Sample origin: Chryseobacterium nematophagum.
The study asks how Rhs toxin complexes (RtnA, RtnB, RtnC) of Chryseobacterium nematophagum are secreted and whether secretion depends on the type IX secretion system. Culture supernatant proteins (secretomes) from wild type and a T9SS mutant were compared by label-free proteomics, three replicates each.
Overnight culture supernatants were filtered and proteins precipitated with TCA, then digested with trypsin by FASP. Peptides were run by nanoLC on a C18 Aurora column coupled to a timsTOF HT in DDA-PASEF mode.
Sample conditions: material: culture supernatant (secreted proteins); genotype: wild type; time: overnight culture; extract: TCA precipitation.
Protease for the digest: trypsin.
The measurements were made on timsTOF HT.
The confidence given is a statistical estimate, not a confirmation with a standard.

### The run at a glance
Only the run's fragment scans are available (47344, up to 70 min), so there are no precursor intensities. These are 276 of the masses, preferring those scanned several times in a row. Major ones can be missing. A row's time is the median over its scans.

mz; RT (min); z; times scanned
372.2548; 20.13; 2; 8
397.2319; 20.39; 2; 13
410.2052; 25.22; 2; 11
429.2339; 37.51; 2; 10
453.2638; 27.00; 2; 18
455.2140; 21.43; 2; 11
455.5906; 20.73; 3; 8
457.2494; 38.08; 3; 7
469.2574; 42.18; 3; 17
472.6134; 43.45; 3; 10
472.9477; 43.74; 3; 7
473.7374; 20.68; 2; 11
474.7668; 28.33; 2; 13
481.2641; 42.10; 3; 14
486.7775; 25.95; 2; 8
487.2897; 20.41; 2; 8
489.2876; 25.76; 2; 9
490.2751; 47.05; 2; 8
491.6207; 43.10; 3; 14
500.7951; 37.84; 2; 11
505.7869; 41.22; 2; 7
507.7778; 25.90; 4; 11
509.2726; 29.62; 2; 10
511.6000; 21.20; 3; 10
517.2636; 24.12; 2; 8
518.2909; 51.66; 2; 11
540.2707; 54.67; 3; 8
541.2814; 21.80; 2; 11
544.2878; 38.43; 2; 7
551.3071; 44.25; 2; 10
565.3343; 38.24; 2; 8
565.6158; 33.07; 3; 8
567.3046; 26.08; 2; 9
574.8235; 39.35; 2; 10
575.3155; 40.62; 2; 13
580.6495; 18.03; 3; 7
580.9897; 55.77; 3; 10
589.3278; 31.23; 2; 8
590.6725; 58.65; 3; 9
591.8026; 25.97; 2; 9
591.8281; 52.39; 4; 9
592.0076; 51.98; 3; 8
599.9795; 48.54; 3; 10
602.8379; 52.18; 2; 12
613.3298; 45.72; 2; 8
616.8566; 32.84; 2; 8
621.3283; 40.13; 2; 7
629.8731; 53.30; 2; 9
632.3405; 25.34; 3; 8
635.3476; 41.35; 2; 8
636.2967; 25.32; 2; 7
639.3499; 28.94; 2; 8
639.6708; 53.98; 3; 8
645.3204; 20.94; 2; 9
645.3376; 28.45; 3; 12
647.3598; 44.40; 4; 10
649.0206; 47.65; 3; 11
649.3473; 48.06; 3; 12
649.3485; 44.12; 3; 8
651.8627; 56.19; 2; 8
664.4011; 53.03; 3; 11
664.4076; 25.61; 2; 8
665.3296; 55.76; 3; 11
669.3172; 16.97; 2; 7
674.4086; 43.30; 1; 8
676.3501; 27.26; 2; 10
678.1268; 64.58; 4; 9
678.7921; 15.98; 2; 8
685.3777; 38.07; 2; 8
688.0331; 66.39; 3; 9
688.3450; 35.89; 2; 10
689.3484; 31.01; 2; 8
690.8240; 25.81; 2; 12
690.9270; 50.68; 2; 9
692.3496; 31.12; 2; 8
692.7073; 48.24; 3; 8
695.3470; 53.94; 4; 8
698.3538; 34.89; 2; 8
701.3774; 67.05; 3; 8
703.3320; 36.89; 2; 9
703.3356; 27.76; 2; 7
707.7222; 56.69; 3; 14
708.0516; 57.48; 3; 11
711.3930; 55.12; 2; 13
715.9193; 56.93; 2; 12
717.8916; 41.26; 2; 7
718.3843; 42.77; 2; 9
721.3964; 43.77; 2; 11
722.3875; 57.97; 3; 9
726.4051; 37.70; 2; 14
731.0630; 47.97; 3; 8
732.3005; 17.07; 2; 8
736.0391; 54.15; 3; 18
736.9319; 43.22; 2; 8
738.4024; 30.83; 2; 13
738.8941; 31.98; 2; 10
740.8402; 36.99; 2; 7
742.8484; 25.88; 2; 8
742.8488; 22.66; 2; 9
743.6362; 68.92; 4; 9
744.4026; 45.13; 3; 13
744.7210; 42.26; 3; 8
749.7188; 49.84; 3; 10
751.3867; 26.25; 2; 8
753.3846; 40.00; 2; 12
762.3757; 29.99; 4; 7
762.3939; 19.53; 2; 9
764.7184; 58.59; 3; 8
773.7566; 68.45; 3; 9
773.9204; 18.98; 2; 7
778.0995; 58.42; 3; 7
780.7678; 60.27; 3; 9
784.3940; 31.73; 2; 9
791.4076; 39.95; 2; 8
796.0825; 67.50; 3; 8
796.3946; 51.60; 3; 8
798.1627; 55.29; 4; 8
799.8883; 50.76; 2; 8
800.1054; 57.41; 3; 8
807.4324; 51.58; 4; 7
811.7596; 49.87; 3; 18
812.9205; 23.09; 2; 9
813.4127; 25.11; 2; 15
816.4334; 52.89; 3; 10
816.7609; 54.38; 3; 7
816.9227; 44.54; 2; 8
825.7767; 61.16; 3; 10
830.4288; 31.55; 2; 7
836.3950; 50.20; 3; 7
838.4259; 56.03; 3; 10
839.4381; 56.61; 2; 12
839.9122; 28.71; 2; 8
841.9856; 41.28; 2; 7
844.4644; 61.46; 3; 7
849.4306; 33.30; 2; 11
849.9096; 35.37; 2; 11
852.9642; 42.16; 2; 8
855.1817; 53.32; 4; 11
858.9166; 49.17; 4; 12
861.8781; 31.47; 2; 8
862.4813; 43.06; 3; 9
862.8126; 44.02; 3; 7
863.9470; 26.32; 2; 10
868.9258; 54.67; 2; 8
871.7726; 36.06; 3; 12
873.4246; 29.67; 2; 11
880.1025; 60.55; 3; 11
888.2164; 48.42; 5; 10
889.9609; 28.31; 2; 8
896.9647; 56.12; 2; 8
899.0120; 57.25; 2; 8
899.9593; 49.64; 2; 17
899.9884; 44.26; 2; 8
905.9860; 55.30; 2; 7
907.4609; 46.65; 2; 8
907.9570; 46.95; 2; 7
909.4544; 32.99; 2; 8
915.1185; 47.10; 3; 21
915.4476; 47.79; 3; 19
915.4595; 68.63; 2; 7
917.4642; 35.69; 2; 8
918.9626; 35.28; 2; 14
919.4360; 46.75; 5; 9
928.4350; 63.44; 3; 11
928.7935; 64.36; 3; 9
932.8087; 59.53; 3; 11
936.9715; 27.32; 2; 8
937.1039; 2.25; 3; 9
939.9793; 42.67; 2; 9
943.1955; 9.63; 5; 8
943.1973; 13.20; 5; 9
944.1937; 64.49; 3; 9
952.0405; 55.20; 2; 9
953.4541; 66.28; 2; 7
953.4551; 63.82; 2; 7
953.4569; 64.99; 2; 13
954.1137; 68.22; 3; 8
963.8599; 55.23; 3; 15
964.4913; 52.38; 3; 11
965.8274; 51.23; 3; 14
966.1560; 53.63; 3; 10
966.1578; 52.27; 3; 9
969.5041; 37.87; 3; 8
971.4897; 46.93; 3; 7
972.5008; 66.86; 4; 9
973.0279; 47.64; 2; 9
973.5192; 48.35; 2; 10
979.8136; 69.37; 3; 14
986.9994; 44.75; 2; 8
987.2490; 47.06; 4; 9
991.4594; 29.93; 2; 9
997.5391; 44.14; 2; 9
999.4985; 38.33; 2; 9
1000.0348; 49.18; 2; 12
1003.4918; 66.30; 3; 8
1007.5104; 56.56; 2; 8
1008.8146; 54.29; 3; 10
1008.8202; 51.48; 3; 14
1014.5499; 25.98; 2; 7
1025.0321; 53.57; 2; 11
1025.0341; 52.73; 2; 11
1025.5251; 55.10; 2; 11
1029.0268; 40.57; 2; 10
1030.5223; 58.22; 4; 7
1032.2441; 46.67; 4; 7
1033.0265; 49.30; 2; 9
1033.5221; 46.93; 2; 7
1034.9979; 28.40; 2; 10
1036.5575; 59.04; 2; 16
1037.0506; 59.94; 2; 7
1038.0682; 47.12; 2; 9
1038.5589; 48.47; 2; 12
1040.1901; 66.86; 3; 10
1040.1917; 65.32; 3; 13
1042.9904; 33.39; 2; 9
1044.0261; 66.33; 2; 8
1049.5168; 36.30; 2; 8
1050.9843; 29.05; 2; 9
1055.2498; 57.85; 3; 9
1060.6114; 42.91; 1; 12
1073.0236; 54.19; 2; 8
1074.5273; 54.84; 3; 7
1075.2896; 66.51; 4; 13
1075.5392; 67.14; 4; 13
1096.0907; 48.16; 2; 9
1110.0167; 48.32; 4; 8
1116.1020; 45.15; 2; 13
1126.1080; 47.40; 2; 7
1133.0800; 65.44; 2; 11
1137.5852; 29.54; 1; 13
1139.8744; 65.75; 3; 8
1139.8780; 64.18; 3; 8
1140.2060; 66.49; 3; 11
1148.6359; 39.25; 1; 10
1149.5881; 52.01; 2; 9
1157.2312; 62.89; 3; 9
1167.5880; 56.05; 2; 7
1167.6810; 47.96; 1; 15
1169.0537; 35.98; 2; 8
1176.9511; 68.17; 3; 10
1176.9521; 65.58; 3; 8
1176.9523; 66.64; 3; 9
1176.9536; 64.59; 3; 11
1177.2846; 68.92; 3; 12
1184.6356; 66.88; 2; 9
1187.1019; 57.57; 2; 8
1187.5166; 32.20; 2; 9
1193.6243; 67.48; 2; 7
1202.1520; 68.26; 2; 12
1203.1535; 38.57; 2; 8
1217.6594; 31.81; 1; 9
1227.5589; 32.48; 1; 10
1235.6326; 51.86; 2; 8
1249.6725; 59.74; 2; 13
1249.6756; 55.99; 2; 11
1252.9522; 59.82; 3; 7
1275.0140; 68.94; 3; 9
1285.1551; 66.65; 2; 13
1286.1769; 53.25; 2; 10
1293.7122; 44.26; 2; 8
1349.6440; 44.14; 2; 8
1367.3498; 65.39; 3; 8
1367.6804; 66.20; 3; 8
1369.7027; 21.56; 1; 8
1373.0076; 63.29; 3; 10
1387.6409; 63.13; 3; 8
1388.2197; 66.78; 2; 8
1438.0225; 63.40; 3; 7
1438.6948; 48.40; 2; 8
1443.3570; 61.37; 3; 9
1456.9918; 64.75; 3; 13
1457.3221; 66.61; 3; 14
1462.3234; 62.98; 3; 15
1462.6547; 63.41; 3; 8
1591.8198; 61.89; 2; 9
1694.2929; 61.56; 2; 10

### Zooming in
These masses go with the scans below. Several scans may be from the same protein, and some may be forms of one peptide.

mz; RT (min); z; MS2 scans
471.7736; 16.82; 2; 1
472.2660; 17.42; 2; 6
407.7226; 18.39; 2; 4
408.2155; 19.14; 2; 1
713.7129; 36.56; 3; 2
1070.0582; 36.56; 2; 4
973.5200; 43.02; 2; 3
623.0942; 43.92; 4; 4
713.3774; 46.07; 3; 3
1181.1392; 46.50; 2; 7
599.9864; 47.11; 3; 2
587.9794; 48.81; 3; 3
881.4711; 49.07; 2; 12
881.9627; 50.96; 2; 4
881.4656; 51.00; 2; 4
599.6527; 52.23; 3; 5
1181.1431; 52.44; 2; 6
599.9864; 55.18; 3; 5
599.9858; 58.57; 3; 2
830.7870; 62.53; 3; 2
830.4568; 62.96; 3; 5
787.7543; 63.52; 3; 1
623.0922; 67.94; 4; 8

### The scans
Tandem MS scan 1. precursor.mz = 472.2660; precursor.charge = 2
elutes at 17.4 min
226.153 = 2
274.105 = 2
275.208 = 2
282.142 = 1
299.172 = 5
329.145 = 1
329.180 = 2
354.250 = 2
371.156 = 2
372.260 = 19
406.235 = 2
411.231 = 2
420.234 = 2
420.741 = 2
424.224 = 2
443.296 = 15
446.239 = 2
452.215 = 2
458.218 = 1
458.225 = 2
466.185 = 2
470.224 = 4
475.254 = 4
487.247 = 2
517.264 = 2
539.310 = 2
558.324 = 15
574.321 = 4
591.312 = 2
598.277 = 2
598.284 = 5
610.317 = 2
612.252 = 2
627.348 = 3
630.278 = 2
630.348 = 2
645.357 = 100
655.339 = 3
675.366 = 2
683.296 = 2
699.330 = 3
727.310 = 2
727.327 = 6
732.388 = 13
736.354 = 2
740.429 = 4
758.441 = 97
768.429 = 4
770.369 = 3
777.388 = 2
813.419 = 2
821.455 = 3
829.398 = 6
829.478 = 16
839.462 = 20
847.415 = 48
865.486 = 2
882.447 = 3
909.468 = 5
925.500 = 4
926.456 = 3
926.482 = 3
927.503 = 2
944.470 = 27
Labelled peaks:
275.208 → y2
372.260 → y3
443.296 → y4
558.324 → y5
645.357 → y6
758.441 → y7
829.478 → y8
299.172 → b3
354.250 → y3-18
627.348 → y6-18
740.429 → y7-18
406.235 → y8-18^2
282.142 → b3-17
226.153 → internal-PK
274.105 → internal-SN[Deamidated]A
371.156 → internal-SN[Deamidated]AP
Possible sequences: {"NALSN[Deamidated]APKK": "very strong, 99%"}
From: T9SS C-terminal target domain-containing protein (D1632_11050, A0A3M7LD22)

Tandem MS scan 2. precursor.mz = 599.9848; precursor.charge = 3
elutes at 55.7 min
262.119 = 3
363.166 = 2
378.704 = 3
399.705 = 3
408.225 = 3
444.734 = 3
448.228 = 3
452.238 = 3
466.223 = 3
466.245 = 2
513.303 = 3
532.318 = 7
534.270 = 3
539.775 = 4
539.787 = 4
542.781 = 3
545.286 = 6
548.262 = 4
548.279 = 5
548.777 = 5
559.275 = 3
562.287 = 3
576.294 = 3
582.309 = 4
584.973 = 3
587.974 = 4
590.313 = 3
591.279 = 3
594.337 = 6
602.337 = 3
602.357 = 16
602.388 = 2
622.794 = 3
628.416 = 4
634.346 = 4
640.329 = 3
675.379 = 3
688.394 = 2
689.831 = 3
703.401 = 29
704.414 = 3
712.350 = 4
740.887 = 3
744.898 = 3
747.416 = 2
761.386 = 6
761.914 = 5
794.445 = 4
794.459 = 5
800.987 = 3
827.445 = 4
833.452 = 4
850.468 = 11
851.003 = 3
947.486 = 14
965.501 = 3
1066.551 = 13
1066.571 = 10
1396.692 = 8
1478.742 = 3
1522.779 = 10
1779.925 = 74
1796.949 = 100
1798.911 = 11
Labelled peaks:
602.357 → y6
703.401 → y7
850.468 → y8
965.501 → y9
712.350 → y13^2
1522.779 → y14
833.452 → b7
548.279 → b9^2
1396.692 → b12
513.303 → y5-18
947.486 → y9-18
408.225 → b7-18^2
466.223 → b8-17^2
689.831 → b12-18^2
548.777 → b9^2 13C
Possible sequences: {"FKVKENSN[Deamidated]FTAELAAK": "moderate, 80%", "FKVKEN[Deamidated]SNFTAELAAK": "very weak, 10%"}
The fragments leave the site open.
From: T9SS C-terminal target domain-containing protein (D1632_11050, A0A3M7LD22)

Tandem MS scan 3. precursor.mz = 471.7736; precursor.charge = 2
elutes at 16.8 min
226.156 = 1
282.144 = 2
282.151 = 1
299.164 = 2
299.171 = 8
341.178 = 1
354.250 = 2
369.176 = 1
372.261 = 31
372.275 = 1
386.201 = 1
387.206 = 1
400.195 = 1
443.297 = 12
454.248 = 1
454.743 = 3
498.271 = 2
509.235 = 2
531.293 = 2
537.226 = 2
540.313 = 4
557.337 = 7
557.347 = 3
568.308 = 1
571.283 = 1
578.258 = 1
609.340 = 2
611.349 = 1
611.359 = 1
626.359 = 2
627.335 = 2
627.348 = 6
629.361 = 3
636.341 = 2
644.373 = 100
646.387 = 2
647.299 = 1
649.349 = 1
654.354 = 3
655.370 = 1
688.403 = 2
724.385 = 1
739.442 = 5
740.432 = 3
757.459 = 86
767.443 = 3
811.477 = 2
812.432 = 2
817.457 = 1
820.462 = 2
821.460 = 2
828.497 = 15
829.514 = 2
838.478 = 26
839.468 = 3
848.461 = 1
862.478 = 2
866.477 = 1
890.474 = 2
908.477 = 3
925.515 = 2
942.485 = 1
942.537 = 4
Relative to scan 1, the neutral mass is about 0.98 Da lighter. The peaks in common include scan 1's b3, y3 and y4. Moved by the same mass: that scan's y5 to 557.337, y6 to 644.373, y7 to 757.459, y8 to 828.497.
Labelled peaks:
372.261 → y3
443.297 → y4
557.337 → y5
644.373 → y6
757.459 → y7
828.497 → y8
299.171 → b3
386.201 → b4
571.283 → b6
354.250 → y3-18
540.313 → y5-17
626.359 → y6-18
627.348 → y6-17
739.442 → y7-18
740.432 → y7-17
282.144 → b3-17
369.176 → b4-17
942.537 → p
226.156 → internal-PK
Possible sequences: {"NALSNAPKK": "very strong, 99%"}
From: T9SS C-terminal target domain-containing protein (D1632_11050, A0A3M7LD22)

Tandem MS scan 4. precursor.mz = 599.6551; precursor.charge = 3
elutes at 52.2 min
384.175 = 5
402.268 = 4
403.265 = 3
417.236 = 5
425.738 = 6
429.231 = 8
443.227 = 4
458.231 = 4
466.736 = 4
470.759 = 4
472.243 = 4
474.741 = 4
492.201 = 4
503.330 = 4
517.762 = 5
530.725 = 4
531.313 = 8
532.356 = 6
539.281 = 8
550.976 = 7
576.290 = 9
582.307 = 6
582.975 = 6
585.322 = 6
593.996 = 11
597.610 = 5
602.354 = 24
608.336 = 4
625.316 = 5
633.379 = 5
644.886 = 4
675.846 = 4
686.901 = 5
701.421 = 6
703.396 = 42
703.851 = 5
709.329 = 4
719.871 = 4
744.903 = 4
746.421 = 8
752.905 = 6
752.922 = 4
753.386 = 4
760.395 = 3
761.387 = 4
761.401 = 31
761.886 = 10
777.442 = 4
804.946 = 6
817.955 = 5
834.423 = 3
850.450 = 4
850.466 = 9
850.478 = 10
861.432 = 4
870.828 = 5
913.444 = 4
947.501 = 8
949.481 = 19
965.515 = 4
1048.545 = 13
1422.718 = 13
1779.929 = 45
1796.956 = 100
Labelled peaks:
402.268 → y4
531.313 → y5
602.354 → y6
703.396 → y7
850.466 → y8
425.738 → y8^2
1422.718 → y13
761.401 → y14^2
503.330 → b4
746.421 → b6
417.236 → b7^2
947.501 → b8
585.322 → y6-17
517.762 → y10-17^2
539.281 → b9-17^2
625.316 → b11-17^2
1796.956 → p
Possible sequences: {"FKVKENSNFTAELAAK": "very strong, 99%"}
From: T9SS C-terminal target domain-containing protein (D1632_11050, A0A3M7LD22)

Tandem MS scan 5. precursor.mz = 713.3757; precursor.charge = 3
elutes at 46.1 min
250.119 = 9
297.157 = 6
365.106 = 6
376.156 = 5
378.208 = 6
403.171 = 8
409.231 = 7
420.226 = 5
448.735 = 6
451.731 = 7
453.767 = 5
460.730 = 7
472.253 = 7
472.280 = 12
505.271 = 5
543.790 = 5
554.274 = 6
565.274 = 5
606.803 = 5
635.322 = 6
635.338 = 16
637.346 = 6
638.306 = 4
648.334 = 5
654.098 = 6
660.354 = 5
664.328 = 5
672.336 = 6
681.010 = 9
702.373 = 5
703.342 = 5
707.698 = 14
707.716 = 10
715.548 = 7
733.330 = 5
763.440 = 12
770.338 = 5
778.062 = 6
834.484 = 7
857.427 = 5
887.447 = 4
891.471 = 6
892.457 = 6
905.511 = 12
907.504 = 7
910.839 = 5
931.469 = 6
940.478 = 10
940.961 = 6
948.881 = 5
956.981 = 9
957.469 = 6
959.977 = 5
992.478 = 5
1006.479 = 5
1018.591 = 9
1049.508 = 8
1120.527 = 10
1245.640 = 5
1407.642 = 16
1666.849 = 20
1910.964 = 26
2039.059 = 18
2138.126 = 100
Labelled peaks:
472.280 → y4
635.338 → y5
763.440 → y6
834.484 → y7
905.511 → y8
1018.591 → y9
660.354 → y12^2
891.471 → y16^2
1910.964 → y17
2039.059 → y18
672.336 → b6
460.730 → b8^2
1120.527 → b10
1666.849 → b15
409.231 → y7-17^2
451.731 → b8-18^2
931.469 → b17-17^2
707.698 → p-17^3
2138.126 → p
Possible sequences: {"VKENSNFTAELAAKYPDIK": "very strong, 99%"}
From: T9SS C-terminal target domain-containing protein (D1632_11050, A0A3M7LD22)

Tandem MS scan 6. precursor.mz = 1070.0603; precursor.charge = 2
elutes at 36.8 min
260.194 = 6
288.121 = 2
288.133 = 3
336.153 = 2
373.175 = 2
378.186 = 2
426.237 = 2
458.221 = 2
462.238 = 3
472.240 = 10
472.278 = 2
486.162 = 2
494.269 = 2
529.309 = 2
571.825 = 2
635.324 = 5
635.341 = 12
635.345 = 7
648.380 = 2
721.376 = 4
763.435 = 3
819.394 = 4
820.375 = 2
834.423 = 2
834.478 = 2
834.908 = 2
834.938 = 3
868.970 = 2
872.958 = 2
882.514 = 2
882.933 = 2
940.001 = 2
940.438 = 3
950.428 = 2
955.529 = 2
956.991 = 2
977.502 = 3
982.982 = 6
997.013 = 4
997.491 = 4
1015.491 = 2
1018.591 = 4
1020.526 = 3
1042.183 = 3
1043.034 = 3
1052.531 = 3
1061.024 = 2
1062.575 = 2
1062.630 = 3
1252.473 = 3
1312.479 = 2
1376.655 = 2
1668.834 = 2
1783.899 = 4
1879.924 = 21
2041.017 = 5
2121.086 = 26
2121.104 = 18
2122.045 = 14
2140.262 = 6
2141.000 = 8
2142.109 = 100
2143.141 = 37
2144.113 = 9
Against scan 5, this peptide measures about 1.00 Da heavier. Shared peaks include scan 5's y4, y5, y6, y7 and y9.
Labelled peaks:
260.194 → y2
472.278 → y4
635.341 → y5
763.435 → y6
834.478 → y7
1018.591 → y9
1020.526 → y18^2
472.240 → b4
820.375 → b7
1376.655 → b13
834.423 → b15^2
882.933 → b16^2
1879.924 → b17
997.013 → b18^2
Possible sequences: {"VKEN[Deamidated]SNFTAELAAKYPDIK": "moderate, 65%", "VKENSN[Deamidated]FTAELAAKYPDIK": "very weak, 25%"}
The fragments leave the site open.
From: T9SS C-terminal target domain-containing protein (D1632_11050, A0A3M7LD22)

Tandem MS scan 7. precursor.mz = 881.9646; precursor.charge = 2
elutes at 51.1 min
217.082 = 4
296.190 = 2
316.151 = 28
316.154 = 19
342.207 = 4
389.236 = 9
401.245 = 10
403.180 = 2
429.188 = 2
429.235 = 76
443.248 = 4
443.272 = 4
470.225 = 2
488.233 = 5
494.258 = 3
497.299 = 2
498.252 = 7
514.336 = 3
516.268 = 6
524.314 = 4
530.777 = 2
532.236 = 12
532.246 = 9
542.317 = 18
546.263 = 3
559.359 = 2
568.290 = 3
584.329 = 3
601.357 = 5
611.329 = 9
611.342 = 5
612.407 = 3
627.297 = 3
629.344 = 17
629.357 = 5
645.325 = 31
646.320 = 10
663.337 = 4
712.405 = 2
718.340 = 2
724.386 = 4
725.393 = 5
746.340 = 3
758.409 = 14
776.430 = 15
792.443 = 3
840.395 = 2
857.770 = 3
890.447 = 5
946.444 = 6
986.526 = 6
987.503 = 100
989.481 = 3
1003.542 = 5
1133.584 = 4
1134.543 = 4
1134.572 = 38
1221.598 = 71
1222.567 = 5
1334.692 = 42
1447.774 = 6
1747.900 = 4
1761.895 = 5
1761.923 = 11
Labelled peaks:
389.236 → y3
890.447 → y8
987.503 → y9
494.258 → y9^2
1134.572 → y10
1221.598 → y11
1334.692 → y12
1447.774 → y13
724.386 → y13^2
217.082 → b2
316.151 → b3
429.235 → b4
542.317 → b5
629.344 → b6
776.430 → b7
524.314 → b5-18
611.342 → b6-18
758.409 → b7-18
601.357 → a6
Possible sequences: {"SEVIISFPN[Deamidated]SEGILEK": "strong, 90%"}
From: T9SS C-terminal target domain-containing protein (D1632_11050, A0A3M7LD22)

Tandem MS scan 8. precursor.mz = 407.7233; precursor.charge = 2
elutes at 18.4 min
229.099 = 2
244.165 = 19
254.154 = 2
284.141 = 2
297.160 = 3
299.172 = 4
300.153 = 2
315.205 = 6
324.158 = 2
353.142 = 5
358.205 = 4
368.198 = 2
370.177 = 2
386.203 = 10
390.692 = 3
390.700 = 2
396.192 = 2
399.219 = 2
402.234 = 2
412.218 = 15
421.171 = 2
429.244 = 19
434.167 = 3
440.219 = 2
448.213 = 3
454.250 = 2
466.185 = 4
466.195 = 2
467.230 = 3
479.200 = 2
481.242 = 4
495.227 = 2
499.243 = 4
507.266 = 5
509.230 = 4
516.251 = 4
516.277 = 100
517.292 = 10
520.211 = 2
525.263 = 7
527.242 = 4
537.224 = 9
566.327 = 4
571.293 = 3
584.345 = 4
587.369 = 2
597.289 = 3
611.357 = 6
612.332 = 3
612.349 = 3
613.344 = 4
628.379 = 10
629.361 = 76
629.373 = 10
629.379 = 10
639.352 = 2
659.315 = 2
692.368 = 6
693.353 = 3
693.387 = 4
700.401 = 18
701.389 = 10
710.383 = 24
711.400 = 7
Compared with scan 3, the neutral mass is about 128.10 Da lighter. Shared peaks include that scan's b3 and b4. Moved by the same mass: scan 3's y3 to 244.165 (y2 here), y4 to 315.205 (y3 here), y5 to 429.244 (y4 here), y6 to 516.277 (y5 here), y7 to 629.361 (y6 here).
Labelled peaks:
244.165 → y2
315.205 → y3
429.244 → y4
516.277 → y5
629.361 → y6
700.401 → y7
299.172 → b3
386.203 → b4
412.218 → y4-17
611.357 → y6-18
612.332 → y6-17
Possible sequences: {"NALSNAPK": "very strong, 99%"}
From: T9SS C-terminal target domain-containing protein (D1632_11050, A0A3M7LD22)

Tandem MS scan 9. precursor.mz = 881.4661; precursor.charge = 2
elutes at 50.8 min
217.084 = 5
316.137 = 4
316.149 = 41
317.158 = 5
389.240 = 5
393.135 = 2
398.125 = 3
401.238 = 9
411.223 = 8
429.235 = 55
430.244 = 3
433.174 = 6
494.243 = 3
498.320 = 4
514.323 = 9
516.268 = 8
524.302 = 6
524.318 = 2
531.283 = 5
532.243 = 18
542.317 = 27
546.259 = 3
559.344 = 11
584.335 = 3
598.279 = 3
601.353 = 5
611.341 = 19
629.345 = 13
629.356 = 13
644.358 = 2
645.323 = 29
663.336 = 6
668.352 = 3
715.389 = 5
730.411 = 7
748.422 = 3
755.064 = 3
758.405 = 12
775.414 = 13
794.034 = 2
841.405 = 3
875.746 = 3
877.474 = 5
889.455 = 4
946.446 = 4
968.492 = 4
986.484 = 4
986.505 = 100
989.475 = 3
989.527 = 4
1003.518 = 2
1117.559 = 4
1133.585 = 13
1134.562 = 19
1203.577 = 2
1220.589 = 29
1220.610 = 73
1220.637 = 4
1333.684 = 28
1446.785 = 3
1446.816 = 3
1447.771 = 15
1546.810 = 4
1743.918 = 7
Compared with scan 7, this peptide measures about 1.00 Da lighter. Recurring here: that scan's b2, b3, b4, b5, b6 and y3. Moved by the same mass: scan 7's y8 to 889.455, y9 to 986.505, y10 to 1133.585, y11 to 1220.610, y12 to 1333.684.
Labelled peaks:
389.240 → y3
559.344 → y5
775.414 → y7
889.455 → y8
986.505 → y9
1133.585 → y10
1220.610 → y11
1333.684 → y12
1446.785 → y13
217.084 → b2
316.149 → b3
429.235 → b4
542.317 → b5
629.356 → b6
1203.577 → b11
968.492 → y9-18
715.389 → y13-17^2
411.223 → b4-18
524.302 → b5-18
611.341 → b6-18
758.405 → b7-18
401.238 → a4
514.323 → a5
601.353 → a6
598.279 → internal-PNSEGI
Possible sequences: {"SEVIISFPNSEGILEK": "very strong, 99%"}
From: T9SS C-terminal target domain-containing protein (D1632_11050, A0A3M7LD22)

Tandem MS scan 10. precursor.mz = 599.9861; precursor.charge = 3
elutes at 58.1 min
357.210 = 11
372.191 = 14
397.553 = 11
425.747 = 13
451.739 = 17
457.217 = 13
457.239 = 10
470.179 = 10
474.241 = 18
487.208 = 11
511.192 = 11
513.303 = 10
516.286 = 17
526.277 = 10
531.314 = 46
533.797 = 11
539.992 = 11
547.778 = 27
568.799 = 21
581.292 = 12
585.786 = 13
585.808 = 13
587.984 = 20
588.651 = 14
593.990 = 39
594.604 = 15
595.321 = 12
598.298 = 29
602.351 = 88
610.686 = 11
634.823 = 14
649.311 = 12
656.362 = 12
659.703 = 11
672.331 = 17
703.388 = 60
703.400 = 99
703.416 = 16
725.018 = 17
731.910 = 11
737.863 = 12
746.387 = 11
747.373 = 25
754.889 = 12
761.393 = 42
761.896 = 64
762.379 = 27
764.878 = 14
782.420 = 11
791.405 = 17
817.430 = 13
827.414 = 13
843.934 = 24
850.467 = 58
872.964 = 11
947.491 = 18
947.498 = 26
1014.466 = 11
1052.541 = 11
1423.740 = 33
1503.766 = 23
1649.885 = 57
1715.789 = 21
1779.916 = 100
Labelled peaks:
531.314 → y5
602.351 → y6
703.400 → y7
850.467 → y8
526.277 → y10^2
761.393 → y14^2
1649.885 → y15
947.491 → b8
547.778 → b9^2
598.298 → b10^2
754.889 → b13^2
513.303 → y5-18
474.241 → y9-17^2
1503.766 → y14-18
746.387 → b13-17^2
593.990 → p-17^3
357.210 → internal-VKE
761.896 → y14^2 13C
Possible sequences: {"FKVKENSNFTAELAAK at M+1": "strong, 85%"}
From: T9SS C-terminal target domain-containing protein (D1632_11050, A0A3M7LD22)

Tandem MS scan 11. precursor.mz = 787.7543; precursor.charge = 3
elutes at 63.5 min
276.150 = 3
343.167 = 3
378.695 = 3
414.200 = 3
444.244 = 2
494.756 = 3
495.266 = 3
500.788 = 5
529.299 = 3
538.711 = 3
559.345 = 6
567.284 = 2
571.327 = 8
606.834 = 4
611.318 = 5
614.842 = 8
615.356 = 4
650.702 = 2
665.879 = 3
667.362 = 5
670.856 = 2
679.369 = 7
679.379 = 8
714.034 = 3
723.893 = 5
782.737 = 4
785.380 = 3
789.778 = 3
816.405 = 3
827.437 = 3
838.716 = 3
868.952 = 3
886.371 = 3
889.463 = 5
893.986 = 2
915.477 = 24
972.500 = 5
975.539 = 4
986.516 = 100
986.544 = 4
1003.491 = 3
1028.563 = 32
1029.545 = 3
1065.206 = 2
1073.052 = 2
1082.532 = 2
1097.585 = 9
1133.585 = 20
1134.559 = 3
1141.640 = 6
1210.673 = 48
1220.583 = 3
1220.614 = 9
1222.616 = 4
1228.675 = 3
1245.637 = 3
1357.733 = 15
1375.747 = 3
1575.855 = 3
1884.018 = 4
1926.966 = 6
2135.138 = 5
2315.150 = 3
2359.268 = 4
Relative to scan 9, the neutral mass is about 599.32 Da heavier. Shared peaks include that scan's y5, y8, y9, y10 and y11. Shifted by that mass: that scan's b2 to 816.405 (b8 here), b3 to 915.477 (b9 here), b4 to 1028.563 (b10 here), b5 to 1141.640 (b11 here), b6 to 1228.675 (b12 here).
Labelled peaks:
559.345 → y5
889.463 → y8
986.516 → y9
1133.585 → y10
1220.614 → y11
723.893 → y13^2
816.405 → b8
915.477 → b9
1028.563 → b10
1141.640 → b11
571.327 → b11^2
1228.675 → b12
614.842 → b12^2
1375.747 → b13
1210.673 → b12-18
1357.733 → b13-18
679.369 → b13-18^2
444.244 → internal-KSEV
Possible sequences: {"LAASEKSEVIISFPNSEGILEK": "strong, 90%"}
From: T9SS C-terminal target domain-containing protein (D1632_11050, A0A3M7LD22)

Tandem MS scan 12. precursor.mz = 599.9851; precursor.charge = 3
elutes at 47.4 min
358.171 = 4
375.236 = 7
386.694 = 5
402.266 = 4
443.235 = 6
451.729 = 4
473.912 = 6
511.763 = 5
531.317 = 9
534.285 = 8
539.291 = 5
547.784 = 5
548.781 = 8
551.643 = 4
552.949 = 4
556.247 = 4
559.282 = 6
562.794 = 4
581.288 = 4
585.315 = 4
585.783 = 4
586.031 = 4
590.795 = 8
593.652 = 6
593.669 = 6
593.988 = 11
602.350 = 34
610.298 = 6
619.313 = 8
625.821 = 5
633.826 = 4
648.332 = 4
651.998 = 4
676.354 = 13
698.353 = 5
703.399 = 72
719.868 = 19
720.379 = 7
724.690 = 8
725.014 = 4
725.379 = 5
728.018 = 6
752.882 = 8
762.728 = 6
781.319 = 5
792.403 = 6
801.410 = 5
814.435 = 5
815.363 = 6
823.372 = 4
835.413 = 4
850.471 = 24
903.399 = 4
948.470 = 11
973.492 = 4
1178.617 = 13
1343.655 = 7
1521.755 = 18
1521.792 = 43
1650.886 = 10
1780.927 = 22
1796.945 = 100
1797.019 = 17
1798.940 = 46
Labelled peaks:
402.266 → y4
531.317 → y5
602.350 → y6
703.399 → y7
850.471 → y8
1521.792 → y14
375.236 → b3
547.784 → b9^2
633.826 → b11^2
698.353 → b12^2
585.315 → y6-17
752.882 → y14-17^2
593.652 → p-18^3
593.988 → p-17^3
1796.945 → p
Possible sequences: {"FKVKENSNFTAELAAK at M+1": "moderate, 75%", "FKVKEN[Deamidated]SNFTAELAAK": "very weak, 5%", "FKVKENSN[Deamidated]FTAELAAK": "very weak, 5%"}
From: T9SS C-terminal target domain-containing protein (D1632_11050, A0A3M7LD22)

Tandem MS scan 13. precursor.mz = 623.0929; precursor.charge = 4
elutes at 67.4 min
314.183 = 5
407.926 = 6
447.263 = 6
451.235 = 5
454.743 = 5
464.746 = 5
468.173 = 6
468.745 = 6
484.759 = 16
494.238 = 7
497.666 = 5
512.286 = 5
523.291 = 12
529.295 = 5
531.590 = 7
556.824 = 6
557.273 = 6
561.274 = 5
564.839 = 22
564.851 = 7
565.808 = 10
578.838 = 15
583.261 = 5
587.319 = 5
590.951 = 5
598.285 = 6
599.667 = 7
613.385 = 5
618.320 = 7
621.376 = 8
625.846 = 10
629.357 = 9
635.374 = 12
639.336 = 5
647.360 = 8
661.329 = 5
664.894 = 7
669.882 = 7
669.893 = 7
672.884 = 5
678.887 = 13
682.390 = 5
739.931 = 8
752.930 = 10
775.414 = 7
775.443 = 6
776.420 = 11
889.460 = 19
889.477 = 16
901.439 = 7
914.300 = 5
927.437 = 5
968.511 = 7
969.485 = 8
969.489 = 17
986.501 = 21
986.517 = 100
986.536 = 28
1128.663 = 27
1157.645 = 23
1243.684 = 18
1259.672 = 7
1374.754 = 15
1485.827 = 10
Against scan 11, the neutral mass is about 128.10 Da heavier. Recurring here: that scan's y8 and y9. Moved by the same mass, divided by the ion's charge: scan 11's b11^2 to 635.374 (b12^2 here), b12^2 to 678.887 (b13^2 here).
Labelled peaks:
775.414 → y7
889.460 → y8
986.517 → y9
578.838 → b11^2
635.374 → b12^2
678.887 → b13^2
968.511 → y9-18
969.489 → y9-17
484.759 → y9-18^2
669.882 → b13-18^2
1485.827 → b14-18
598.285 → internal-PNSEGI
Possible sequences: {"KLAASEKSEVIISFPNSEGILEK": "strong, 90%"}
From: T9SS C-terminal target domain-containing protein (D1632_11050, A0A3M7LD22)

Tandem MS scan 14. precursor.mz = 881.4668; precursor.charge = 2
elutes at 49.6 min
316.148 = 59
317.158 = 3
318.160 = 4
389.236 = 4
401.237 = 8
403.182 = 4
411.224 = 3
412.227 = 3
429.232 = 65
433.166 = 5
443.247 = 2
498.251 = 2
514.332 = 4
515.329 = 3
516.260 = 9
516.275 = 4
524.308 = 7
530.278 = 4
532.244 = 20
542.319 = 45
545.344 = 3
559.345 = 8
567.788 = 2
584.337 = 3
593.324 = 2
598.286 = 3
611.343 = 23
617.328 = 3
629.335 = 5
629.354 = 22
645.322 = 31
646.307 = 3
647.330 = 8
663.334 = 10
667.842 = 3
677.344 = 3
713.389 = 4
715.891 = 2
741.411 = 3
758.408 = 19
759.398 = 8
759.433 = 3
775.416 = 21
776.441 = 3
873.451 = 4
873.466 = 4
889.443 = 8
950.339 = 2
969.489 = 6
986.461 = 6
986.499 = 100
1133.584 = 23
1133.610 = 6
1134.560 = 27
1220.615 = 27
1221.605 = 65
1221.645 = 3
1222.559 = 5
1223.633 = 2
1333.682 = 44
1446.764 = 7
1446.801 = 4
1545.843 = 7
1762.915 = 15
Same precursor as scan 9. The peaks in common include scan 9's y3, y5, y7, y9, y10, y11, y12 and y13.
Labelled peaks:
389.236 → y3
559.345 → y5
775.416 → y7
986.499 → y9
1133.584 → y10
1220.615 → y11
1333.682 → y12
1446.801 → y13
1545.843 → y14
316.148 → b3
429.232 → b4
542.319 → b5
629.354 → b6
873.466 → b8
411.224 → b4-18
524.308 → b5-18
611.343 → b6-18
758.408 → b7-18
969.489 → b9-18
401.237 → a4
Possible sequences: {"SEVIISFPNSEGILEK": "very strong, 99%"}
From: T9SS C-terminal target domain-containing protein (D1632_11050, A0A3M7LD22)

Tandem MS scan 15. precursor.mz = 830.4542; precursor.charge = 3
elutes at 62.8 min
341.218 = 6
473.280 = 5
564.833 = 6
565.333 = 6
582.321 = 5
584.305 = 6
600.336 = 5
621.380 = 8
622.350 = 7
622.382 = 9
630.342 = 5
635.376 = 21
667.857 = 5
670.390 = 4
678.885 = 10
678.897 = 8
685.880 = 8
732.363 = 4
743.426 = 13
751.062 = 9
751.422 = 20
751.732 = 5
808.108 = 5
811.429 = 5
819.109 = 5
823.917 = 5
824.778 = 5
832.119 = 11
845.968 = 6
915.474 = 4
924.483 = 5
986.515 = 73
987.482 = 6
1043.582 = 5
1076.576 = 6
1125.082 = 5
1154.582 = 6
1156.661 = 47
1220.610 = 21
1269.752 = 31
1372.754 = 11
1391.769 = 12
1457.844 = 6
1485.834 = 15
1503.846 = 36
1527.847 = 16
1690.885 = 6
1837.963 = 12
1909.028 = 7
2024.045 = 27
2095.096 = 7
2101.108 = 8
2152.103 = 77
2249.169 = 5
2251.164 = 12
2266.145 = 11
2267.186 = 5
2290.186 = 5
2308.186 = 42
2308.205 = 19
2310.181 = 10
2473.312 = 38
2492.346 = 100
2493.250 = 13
Same neutral mass as scan 13, at another charge, but 5 min earlier. Recurring here: that scan's b12^2, b13^2 and y9.
Labelled peaks:
986.515 → y9
1220.610 → y11
600.336 → b6
1043.582 → b10
1156.661 → b11
1269.752 → b12
635.376 → b12^2
678.885 → b13^2
1503.846 → b14
2101.108 → b20
670.390 → y6-18
1527.847 → y14-18
582.321 → b6-18
1485.834 → b14-18
743.426 → b14-18^2
824.778 → p-17^3
Possible sequences: {"KLAASEKSEVIISFPNSEGILEK": "strong, 90%"}
From: T9SS C-terminal target domain-containing protein (D1632_11050, A0A3M7LD22)

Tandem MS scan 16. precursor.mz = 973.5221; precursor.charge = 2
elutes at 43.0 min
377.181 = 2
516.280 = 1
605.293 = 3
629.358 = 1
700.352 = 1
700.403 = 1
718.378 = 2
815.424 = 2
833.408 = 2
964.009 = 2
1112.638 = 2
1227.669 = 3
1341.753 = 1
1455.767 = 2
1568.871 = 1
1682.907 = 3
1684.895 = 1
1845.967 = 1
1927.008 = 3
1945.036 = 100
Labelled peaks:
516.280 → y5
629.358 → y6
700.403 → y7
1112.638 → y11
1227.669 → y12
1455.767 → y14
1568.871 → y15
1682.907 → y16
1845.967 → y17
377.181 → b3
605.293 → b5
718.378 → b6
833.408 → b7
964.009 → p-18^2
1945.036 → p
Possible sequences: {"VYNLDIN[Deamidated]GLKNALSNAPK at M+1": "strong, 90%"}
From: T9SS C-terminal target domain-containing protein (D1632_11050, A0A3M7LD22)

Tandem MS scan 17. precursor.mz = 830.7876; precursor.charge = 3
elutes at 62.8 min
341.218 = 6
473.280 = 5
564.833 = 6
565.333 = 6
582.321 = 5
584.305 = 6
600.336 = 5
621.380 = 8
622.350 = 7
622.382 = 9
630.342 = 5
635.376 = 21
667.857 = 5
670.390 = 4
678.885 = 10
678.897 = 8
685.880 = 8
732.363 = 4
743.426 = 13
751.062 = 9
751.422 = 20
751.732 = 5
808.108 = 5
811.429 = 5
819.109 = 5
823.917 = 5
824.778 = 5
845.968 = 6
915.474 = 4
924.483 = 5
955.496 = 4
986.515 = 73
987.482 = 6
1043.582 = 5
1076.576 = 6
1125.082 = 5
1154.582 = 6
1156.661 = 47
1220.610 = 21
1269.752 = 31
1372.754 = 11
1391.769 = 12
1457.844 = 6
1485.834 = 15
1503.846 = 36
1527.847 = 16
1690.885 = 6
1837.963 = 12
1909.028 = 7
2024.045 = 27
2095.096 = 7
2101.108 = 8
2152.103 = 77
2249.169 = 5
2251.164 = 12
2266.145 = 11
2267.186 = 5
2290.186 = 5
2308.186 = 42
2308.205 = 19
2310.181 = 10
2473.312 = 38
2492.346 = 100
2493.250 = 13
Labelled peaks:
986.515 → y9
1220.610 → y11
600.336 → b6
1043.582 → b10
1156.661 → b11
1269.752 → b12
635.376 → b12^2
678.885 → b13^2
1503.846 → b14
2101.108 → b20
670.390 → y6-18
1527.847 → y14-18
582.321 → b6-18
1485.834 → b14-18
743.426 → b14-18^2
824.778 → p-17^3
Possible sequences: {"KLAASEKSEVIISFPNSEGILEK at M+1": "moderate, 70%"}
From: T9SS C-terminal target domain-containing protein (D1632_11050, A0A3M7LD22), if the peptide is right

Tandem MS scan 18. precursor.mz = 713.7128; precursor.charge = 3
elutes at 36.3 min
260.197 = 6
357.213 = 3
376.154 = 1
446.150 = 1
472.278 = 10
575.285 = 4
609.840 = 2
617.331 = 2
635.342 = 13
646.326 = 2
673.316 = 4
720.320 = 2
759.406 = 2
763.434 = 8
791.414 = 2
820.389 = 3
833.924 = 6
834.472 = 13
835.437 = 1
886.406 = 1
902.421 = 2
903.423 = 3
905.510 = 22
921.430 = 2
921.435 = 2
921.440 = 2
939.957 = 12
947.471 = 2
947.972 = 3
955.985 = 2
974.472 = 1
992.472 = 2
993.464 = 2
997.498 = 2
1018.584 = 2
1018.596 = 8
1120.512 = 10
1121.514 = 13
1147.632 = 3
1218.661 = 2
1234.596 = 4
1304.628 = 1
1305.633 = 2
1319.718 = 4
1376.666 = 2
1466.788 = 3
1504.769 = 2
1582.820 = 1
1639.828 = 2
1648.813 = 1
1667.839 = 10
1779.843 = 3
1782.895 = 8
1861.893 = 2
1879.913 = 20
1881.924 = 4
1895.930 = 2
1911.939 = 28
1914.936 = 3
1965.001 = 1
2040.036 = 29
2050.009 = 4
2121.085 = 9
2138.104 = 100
Compared with scan 5, the neutral mass is about 1.01 Da heavier. Recurring here: scan 5's y4, y5, y6, y7, y8 and y9. Moved by the same mass: that scan's b10 to 1121.514, b15 to 1667.839, y17 to 1911.939, y18 to 2040.036.
Labelled peaks:
260.197 → y2
472.278 → y4
635.342 → y5
763.434 → y6
834.472 → y7
905.510 → y8
1018.596 → y9
1147.632 → y10
1218.661 → y11
609.840 → y11^2
1319.718 → y12
1466.788 → y13
791.414 → y14^2
1782.895 → y16
1911.939 → y17
2040.036 → y18
357.213 → b3
673.316 → b6
820.389 → b7
921.430 → b8
992.472 → b9
1121.514 → b10
1234.596 → b11
1305.633 → b12
1376.666 → b13
1504.769 → b14
1667.839 → b15
1879.913 → b17
617.331 → y5-18
947.471 → y17-18^2
903.423 → b8-18
974.472 → b9-18
1861.893 → b17-18
1639.828 → a15
376.154 → internal-YPD
446.150 → internal-ENSN[Deamidated]
947.972 → y17-18^2 13C
Possible sequences: {"VKENSN[Deamidated]FTAELAAKYPDIK": "strong, 90%", "VKEN[Deamidated]SNFTAELAAKYPDIK": "very weak, 10%"}
The fragments leave the site open.
From: T9SS C-terminal target domain-containing protein (D1632_11050, A0A3M7LD22)

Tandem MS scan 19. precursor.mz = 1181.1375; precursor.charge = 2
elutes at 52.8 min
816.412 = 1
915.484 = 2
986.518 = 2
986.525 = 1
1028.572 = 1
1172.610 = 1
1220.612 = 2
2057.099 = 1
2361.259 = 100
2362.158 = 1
Same neutral mass as scan 11, at another charge, but 11 min earlier. Shared peaks include that scan's b8, b9, b10, y9 and y11.
Labelled peaks:
986.518 → y9
1220.612 → y11
816.412 → b8
915.484 → b9
1028.572 → b10
1172.610 → p-17^2
2361.259 → p
Possible sequences: {"LAASEKSEVIISFPNSEGILEK": "weak, 60%"}
From: T9SS C-terminal target domain-containing protein (D1632_11050, A0A3M7LD22), if the peptide is right

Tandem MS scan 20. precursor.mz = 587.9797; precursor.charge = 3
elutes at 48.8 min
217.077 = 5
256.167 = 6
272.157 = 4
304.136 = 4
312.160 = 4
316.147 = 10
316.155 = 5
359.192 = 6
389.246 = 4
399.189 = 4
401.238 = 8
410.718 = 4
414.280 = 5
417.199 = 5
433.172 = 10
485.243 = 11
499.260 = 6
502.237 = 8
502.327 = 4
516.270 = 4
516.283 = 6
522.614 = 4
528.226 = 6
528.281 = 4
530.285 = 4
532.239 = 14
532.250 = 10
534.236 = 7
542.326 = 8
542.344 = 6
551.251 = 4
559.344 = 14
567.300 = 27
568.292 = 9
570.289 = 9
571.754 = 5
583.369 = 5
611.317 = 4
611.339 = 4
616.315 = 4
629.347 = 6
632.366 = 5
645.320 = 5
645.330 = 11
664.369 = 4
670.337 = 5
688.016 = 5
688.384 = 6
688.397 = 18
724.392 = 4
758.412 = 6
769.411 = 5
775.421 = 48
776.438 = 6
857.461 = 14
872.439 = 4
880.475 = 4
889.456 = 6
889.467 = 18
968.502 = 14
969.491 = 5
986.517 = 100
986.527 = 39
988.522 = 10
Same neutral mass as scan 9, in a different charge state, but 2 min earlier. The peaks in common include scan 9's b3, b5, b6, y3, y5, y7, y8 and y9.
Labelled peaks:
389.246 → y3
502.327 → y4
559.344 → y5
688.384 → y6
775.421 → y7
889.467 → y8
986.517 → y9
567.300 → y10^2
316.147 → b3
542.326 → b5
629.347 → b6
872.439 → y8-17
968.502 → y9-18
485.243 → y9-17^2
611.339 → b6-18
758.412 → b7-18
969.491 → b9-18
Possible sequences: {"SEVIISFPNSEGILEK": "very strong, 99%"}
From: T9SS C-terminal target domain-containing protein (D1632_11050, A0A3M7LD22)

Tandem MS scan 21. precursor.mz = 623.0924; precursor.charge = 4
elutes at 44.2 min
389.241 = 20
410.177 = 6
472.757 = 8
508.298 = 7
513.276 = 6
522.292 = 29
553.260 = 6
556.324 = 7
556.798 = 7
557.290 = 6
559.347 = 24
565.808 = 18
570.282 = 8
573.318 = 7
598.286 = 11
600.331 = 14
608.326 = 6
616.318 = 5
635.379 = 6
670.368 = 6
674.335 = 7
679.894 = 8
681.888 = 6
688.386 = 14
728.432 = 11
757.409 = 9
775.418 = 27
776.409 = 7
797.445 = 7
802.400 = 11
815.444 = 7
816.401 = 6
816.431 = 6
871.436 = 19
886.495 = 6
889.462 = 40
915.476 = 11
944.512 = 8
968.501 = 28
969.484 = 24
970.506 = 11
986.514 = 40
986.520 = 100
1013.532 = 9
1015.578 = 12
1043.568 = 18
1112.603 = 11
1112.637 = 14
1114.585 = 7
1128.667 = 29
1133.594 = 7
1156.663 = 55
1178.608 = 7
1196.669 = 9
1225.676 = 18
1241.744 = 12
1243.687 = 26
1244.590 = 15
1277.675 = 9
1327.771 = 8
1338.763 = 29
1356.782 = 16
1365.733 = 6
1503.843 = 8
The same neutral mass as scan 15, in a different charge state, but 19 min earlier. Shared peaks include scan 15's b6, b10, b11, b12^2, b14 and y9.
Labelled peaks:
389.241 → y3
559.347 → y5
688.386 → y6
775.418 → y7
889.462 → y8
986.514 → y9
1133.594 → y10
600.331 → b6
728.432 → b7
944.512 → b9
472.757 → b9^2
1043.568 → b10
522.292 → b10^2
1156.663 → b11
635.379 → b12^2
1356.782 → b13
1503.843 → b14
670.368 → y6-18
757.409 → y7-18
871.436 → y8-18
968.501 → y9-18
969.484 → y9-17
797.445 → b8-18
513.276 → b10-18^2
1338.763 → b13-18
1015.578 → a10
1128.667 → a11
598.286 → internal-PNSEGI
Possible sequences: {"KLAASEKSEVIISFPNSEGILEK": "very strong, 99%"}
From: T9SS C-terminal target domain-containing protein (D1632_11050, A0A3M7LD22)

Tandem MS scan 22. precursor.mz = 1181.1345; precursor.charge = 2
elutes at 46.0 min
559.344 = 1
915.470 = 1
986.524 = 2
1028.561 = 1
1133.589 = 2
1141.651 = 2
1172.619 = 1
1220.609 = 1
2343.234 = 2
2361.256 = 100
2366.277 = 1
The same neutral mass as scan 11, at another charge, but 18 min earlier. Recurring here: scan 11's b9, b10, b11, y5, y9, y10 and y11.
Labelled peaks:
559.344 → y5
986.524 → y9
1133.589 → y10
1220.609 → y11
915.470 → b9
1028.561 → b10
1141.651 → b11
1172.619 → p-17^2
2361.256 → p
Possible sequences: {"LAASEKSEVIISFPNSEGILEK": "strong, 90%"}
From: T9SS C-terminal target domain-containing protein (D1632_11050, A0A3M7LD22)

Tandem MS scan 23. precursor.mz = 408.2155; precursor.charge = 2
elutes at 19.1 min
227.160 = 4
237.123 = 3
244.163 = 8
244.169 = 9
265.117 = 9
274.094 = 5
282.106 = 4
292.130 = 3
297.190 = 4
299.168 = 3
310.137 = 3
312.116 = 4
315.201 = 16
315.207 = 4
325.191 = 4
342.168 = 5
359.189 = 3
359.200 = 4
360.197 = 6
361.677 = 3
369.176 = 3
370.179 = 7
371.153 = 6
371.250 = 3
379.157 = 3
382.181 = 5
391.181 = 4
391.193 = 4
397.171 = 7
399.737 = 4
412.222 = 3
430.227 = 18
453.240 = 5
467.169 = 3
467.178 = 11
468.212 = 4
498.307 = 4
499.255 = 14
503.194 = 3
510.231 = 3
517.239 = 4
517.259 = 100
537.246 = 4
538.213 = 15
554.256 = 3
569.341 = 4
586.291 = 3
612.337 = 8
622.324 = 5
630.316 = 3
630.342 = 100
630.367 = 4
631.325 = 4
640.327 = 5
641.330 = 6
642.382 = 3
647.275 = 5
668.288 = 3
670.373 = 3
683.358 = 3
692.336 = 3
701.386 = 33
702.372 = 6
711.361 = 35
Relative to scan 8, the neutral mass is about 0.98 Da heavier. The peaks in common include that scan's b3, y2 and y3. Shifted by that mass: scan 8's y4 to 430.227, y5 to 517.259, y6 to 630.342, y7 to 701.386.
Labelled peaks:
244.163 → y2
315.201 → y3
430.227 → y4
517.259 → y5
630.342 → y6
701.386 → y7
299.168 → b3
297.190 → y3-18
612.337 → y6-18
369.176 → b4-17
554.256 → b6-18
371.153 → internal-SN[Deamidated]AP
Possible sequences: {"NALSN[Deamidated]APK": "very strong, 99%"}
From: T9SS C-terminal target domain-containing protein (D1632_11050, A0A3M7LD22)

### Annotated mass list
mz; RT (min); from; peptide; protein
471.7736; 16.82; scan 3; NALSNAPKK; T9SS C-terminal target domain-containing protein (A0A3M7LD22)
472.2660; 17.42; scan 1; NALSN[Deamidated]APKK; T9SS C-terminal target domain-containing protein (A0A3M7LD22)
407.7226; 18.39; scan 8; NALSNAPK; T9SS C-terminal target domain-containing protein (A0A3M7LD22)
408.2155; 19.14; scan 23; NALSN[Deamidated]APK; T9SS C-terminal target domain-containing protein (A0A3M7LD22)
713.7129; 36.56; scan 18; VKENSN[Deamidated]FTAELAAKYPDIK (site uncertain); T9SS C-terminal target domain-containing protein (A0A3M7LD22)
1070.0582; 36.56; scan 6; VKEN[Deamidated]SNFTAELAAKYPDIK (site uncertain); T9SS C-terminal target domain-containing protein (A0A3M7LD22)
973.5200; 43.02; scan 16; VYNLDIN[Deamidated]GLKNALSNAPK at M+1; T9SS C-terminal target domain-containing protein (A0A3M7LD22)
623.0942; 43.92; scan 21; KLAASEKSEVIISFPNSEGILEK; T9SS C-terminal target domain-containing protein (A0A3M7LD22)
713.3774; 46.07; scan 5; VKENSNFTAELAAKYPDIK; T9SS C-terminal target domain-containing protein (A0A3M7LD22)
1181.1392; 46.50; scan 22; LAASEKSEVIISFPNSEGILEK; T9SS C-terminal target domain-containing protein (A0A3M7LD22)
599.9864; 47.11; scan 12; FKVKENSNFTAELAAK at M+1 (modification uncertain); T9SS C-terminal target domain-containing protein (A0A3M7LD22)
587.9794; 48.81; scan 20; SEVIISFPNSEGILEK; T9SS C-terminal target domain-containing protein (A0A3M7LD22)
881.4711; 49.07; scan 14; SEVIISFPNSEGILEK; T9SS C-terminal target domain-containing protein (A0A3M7LD22)
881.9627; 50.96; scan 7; SEVIISFPN[Deamidated]SEGILEK; T9SS C-terminal target domain-containing protein (A0A3M7LD22)
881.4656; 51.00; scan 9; SEVIISFPNSEGILEK; T9SS C-terminal target domain-containing protein (A0A3M7LD22)
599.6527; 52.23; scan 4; FKVKENSNFTAELAAK; T9SS C-terminal target domain-containing protein (A0A3M7LD22)
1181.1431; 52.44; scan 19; LAASEKSEVIISFPNSEGILEK (uncertain); T9SS C-terminal target domain-containing protein (A0A3M7LD22), if the peptide is right
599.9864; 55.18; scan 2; FKVKENSN[Deamidated]FTAELAAK (site uncertain); T9SS C-terminal target domain-containing protein (A0A3M7LD22)
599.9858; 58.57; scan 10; FKVKENSNFTAELAAK at M+1; T9SS C-terminal target domain-containing protein (A0A3M7LD22)
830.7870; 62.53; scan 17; KLAASEKSEVIISFPNSEGILEK at M+1 (uncertain); T9SS C-terminal target domain-containing protein (A0A3M7LD22), if the peptide is right
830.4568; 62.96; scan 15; KLAASEKSEVIISFPNSEGILEK; T9SS C-terminal target domain-containing protein (A0A3M7LD22)
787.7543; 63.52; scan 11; LAASEKSEVIISFPNSEGILEK; T9SS C-terminal target domain-containing protein (A0A3M7LD22)
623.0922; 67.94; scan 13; KLAASEKSEVIISFPNSEGILEK; T9SS C-terminal target domain-containing protein (A0A3M7LD22)

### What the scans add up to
- Scans 1, 2, 3, 4, 5, 6, 7, 8, 9, 10, 11, 12, 13, 14, 15, 16, 18, 20, 21, 22 and 23: 8 peptides of T9SS C-terminal target domain-containing protein (D1632_11050, A0A3M7LD22). These scans cover residues 48-109 of its 975 residues. Scans 17 and 19 may belong here too.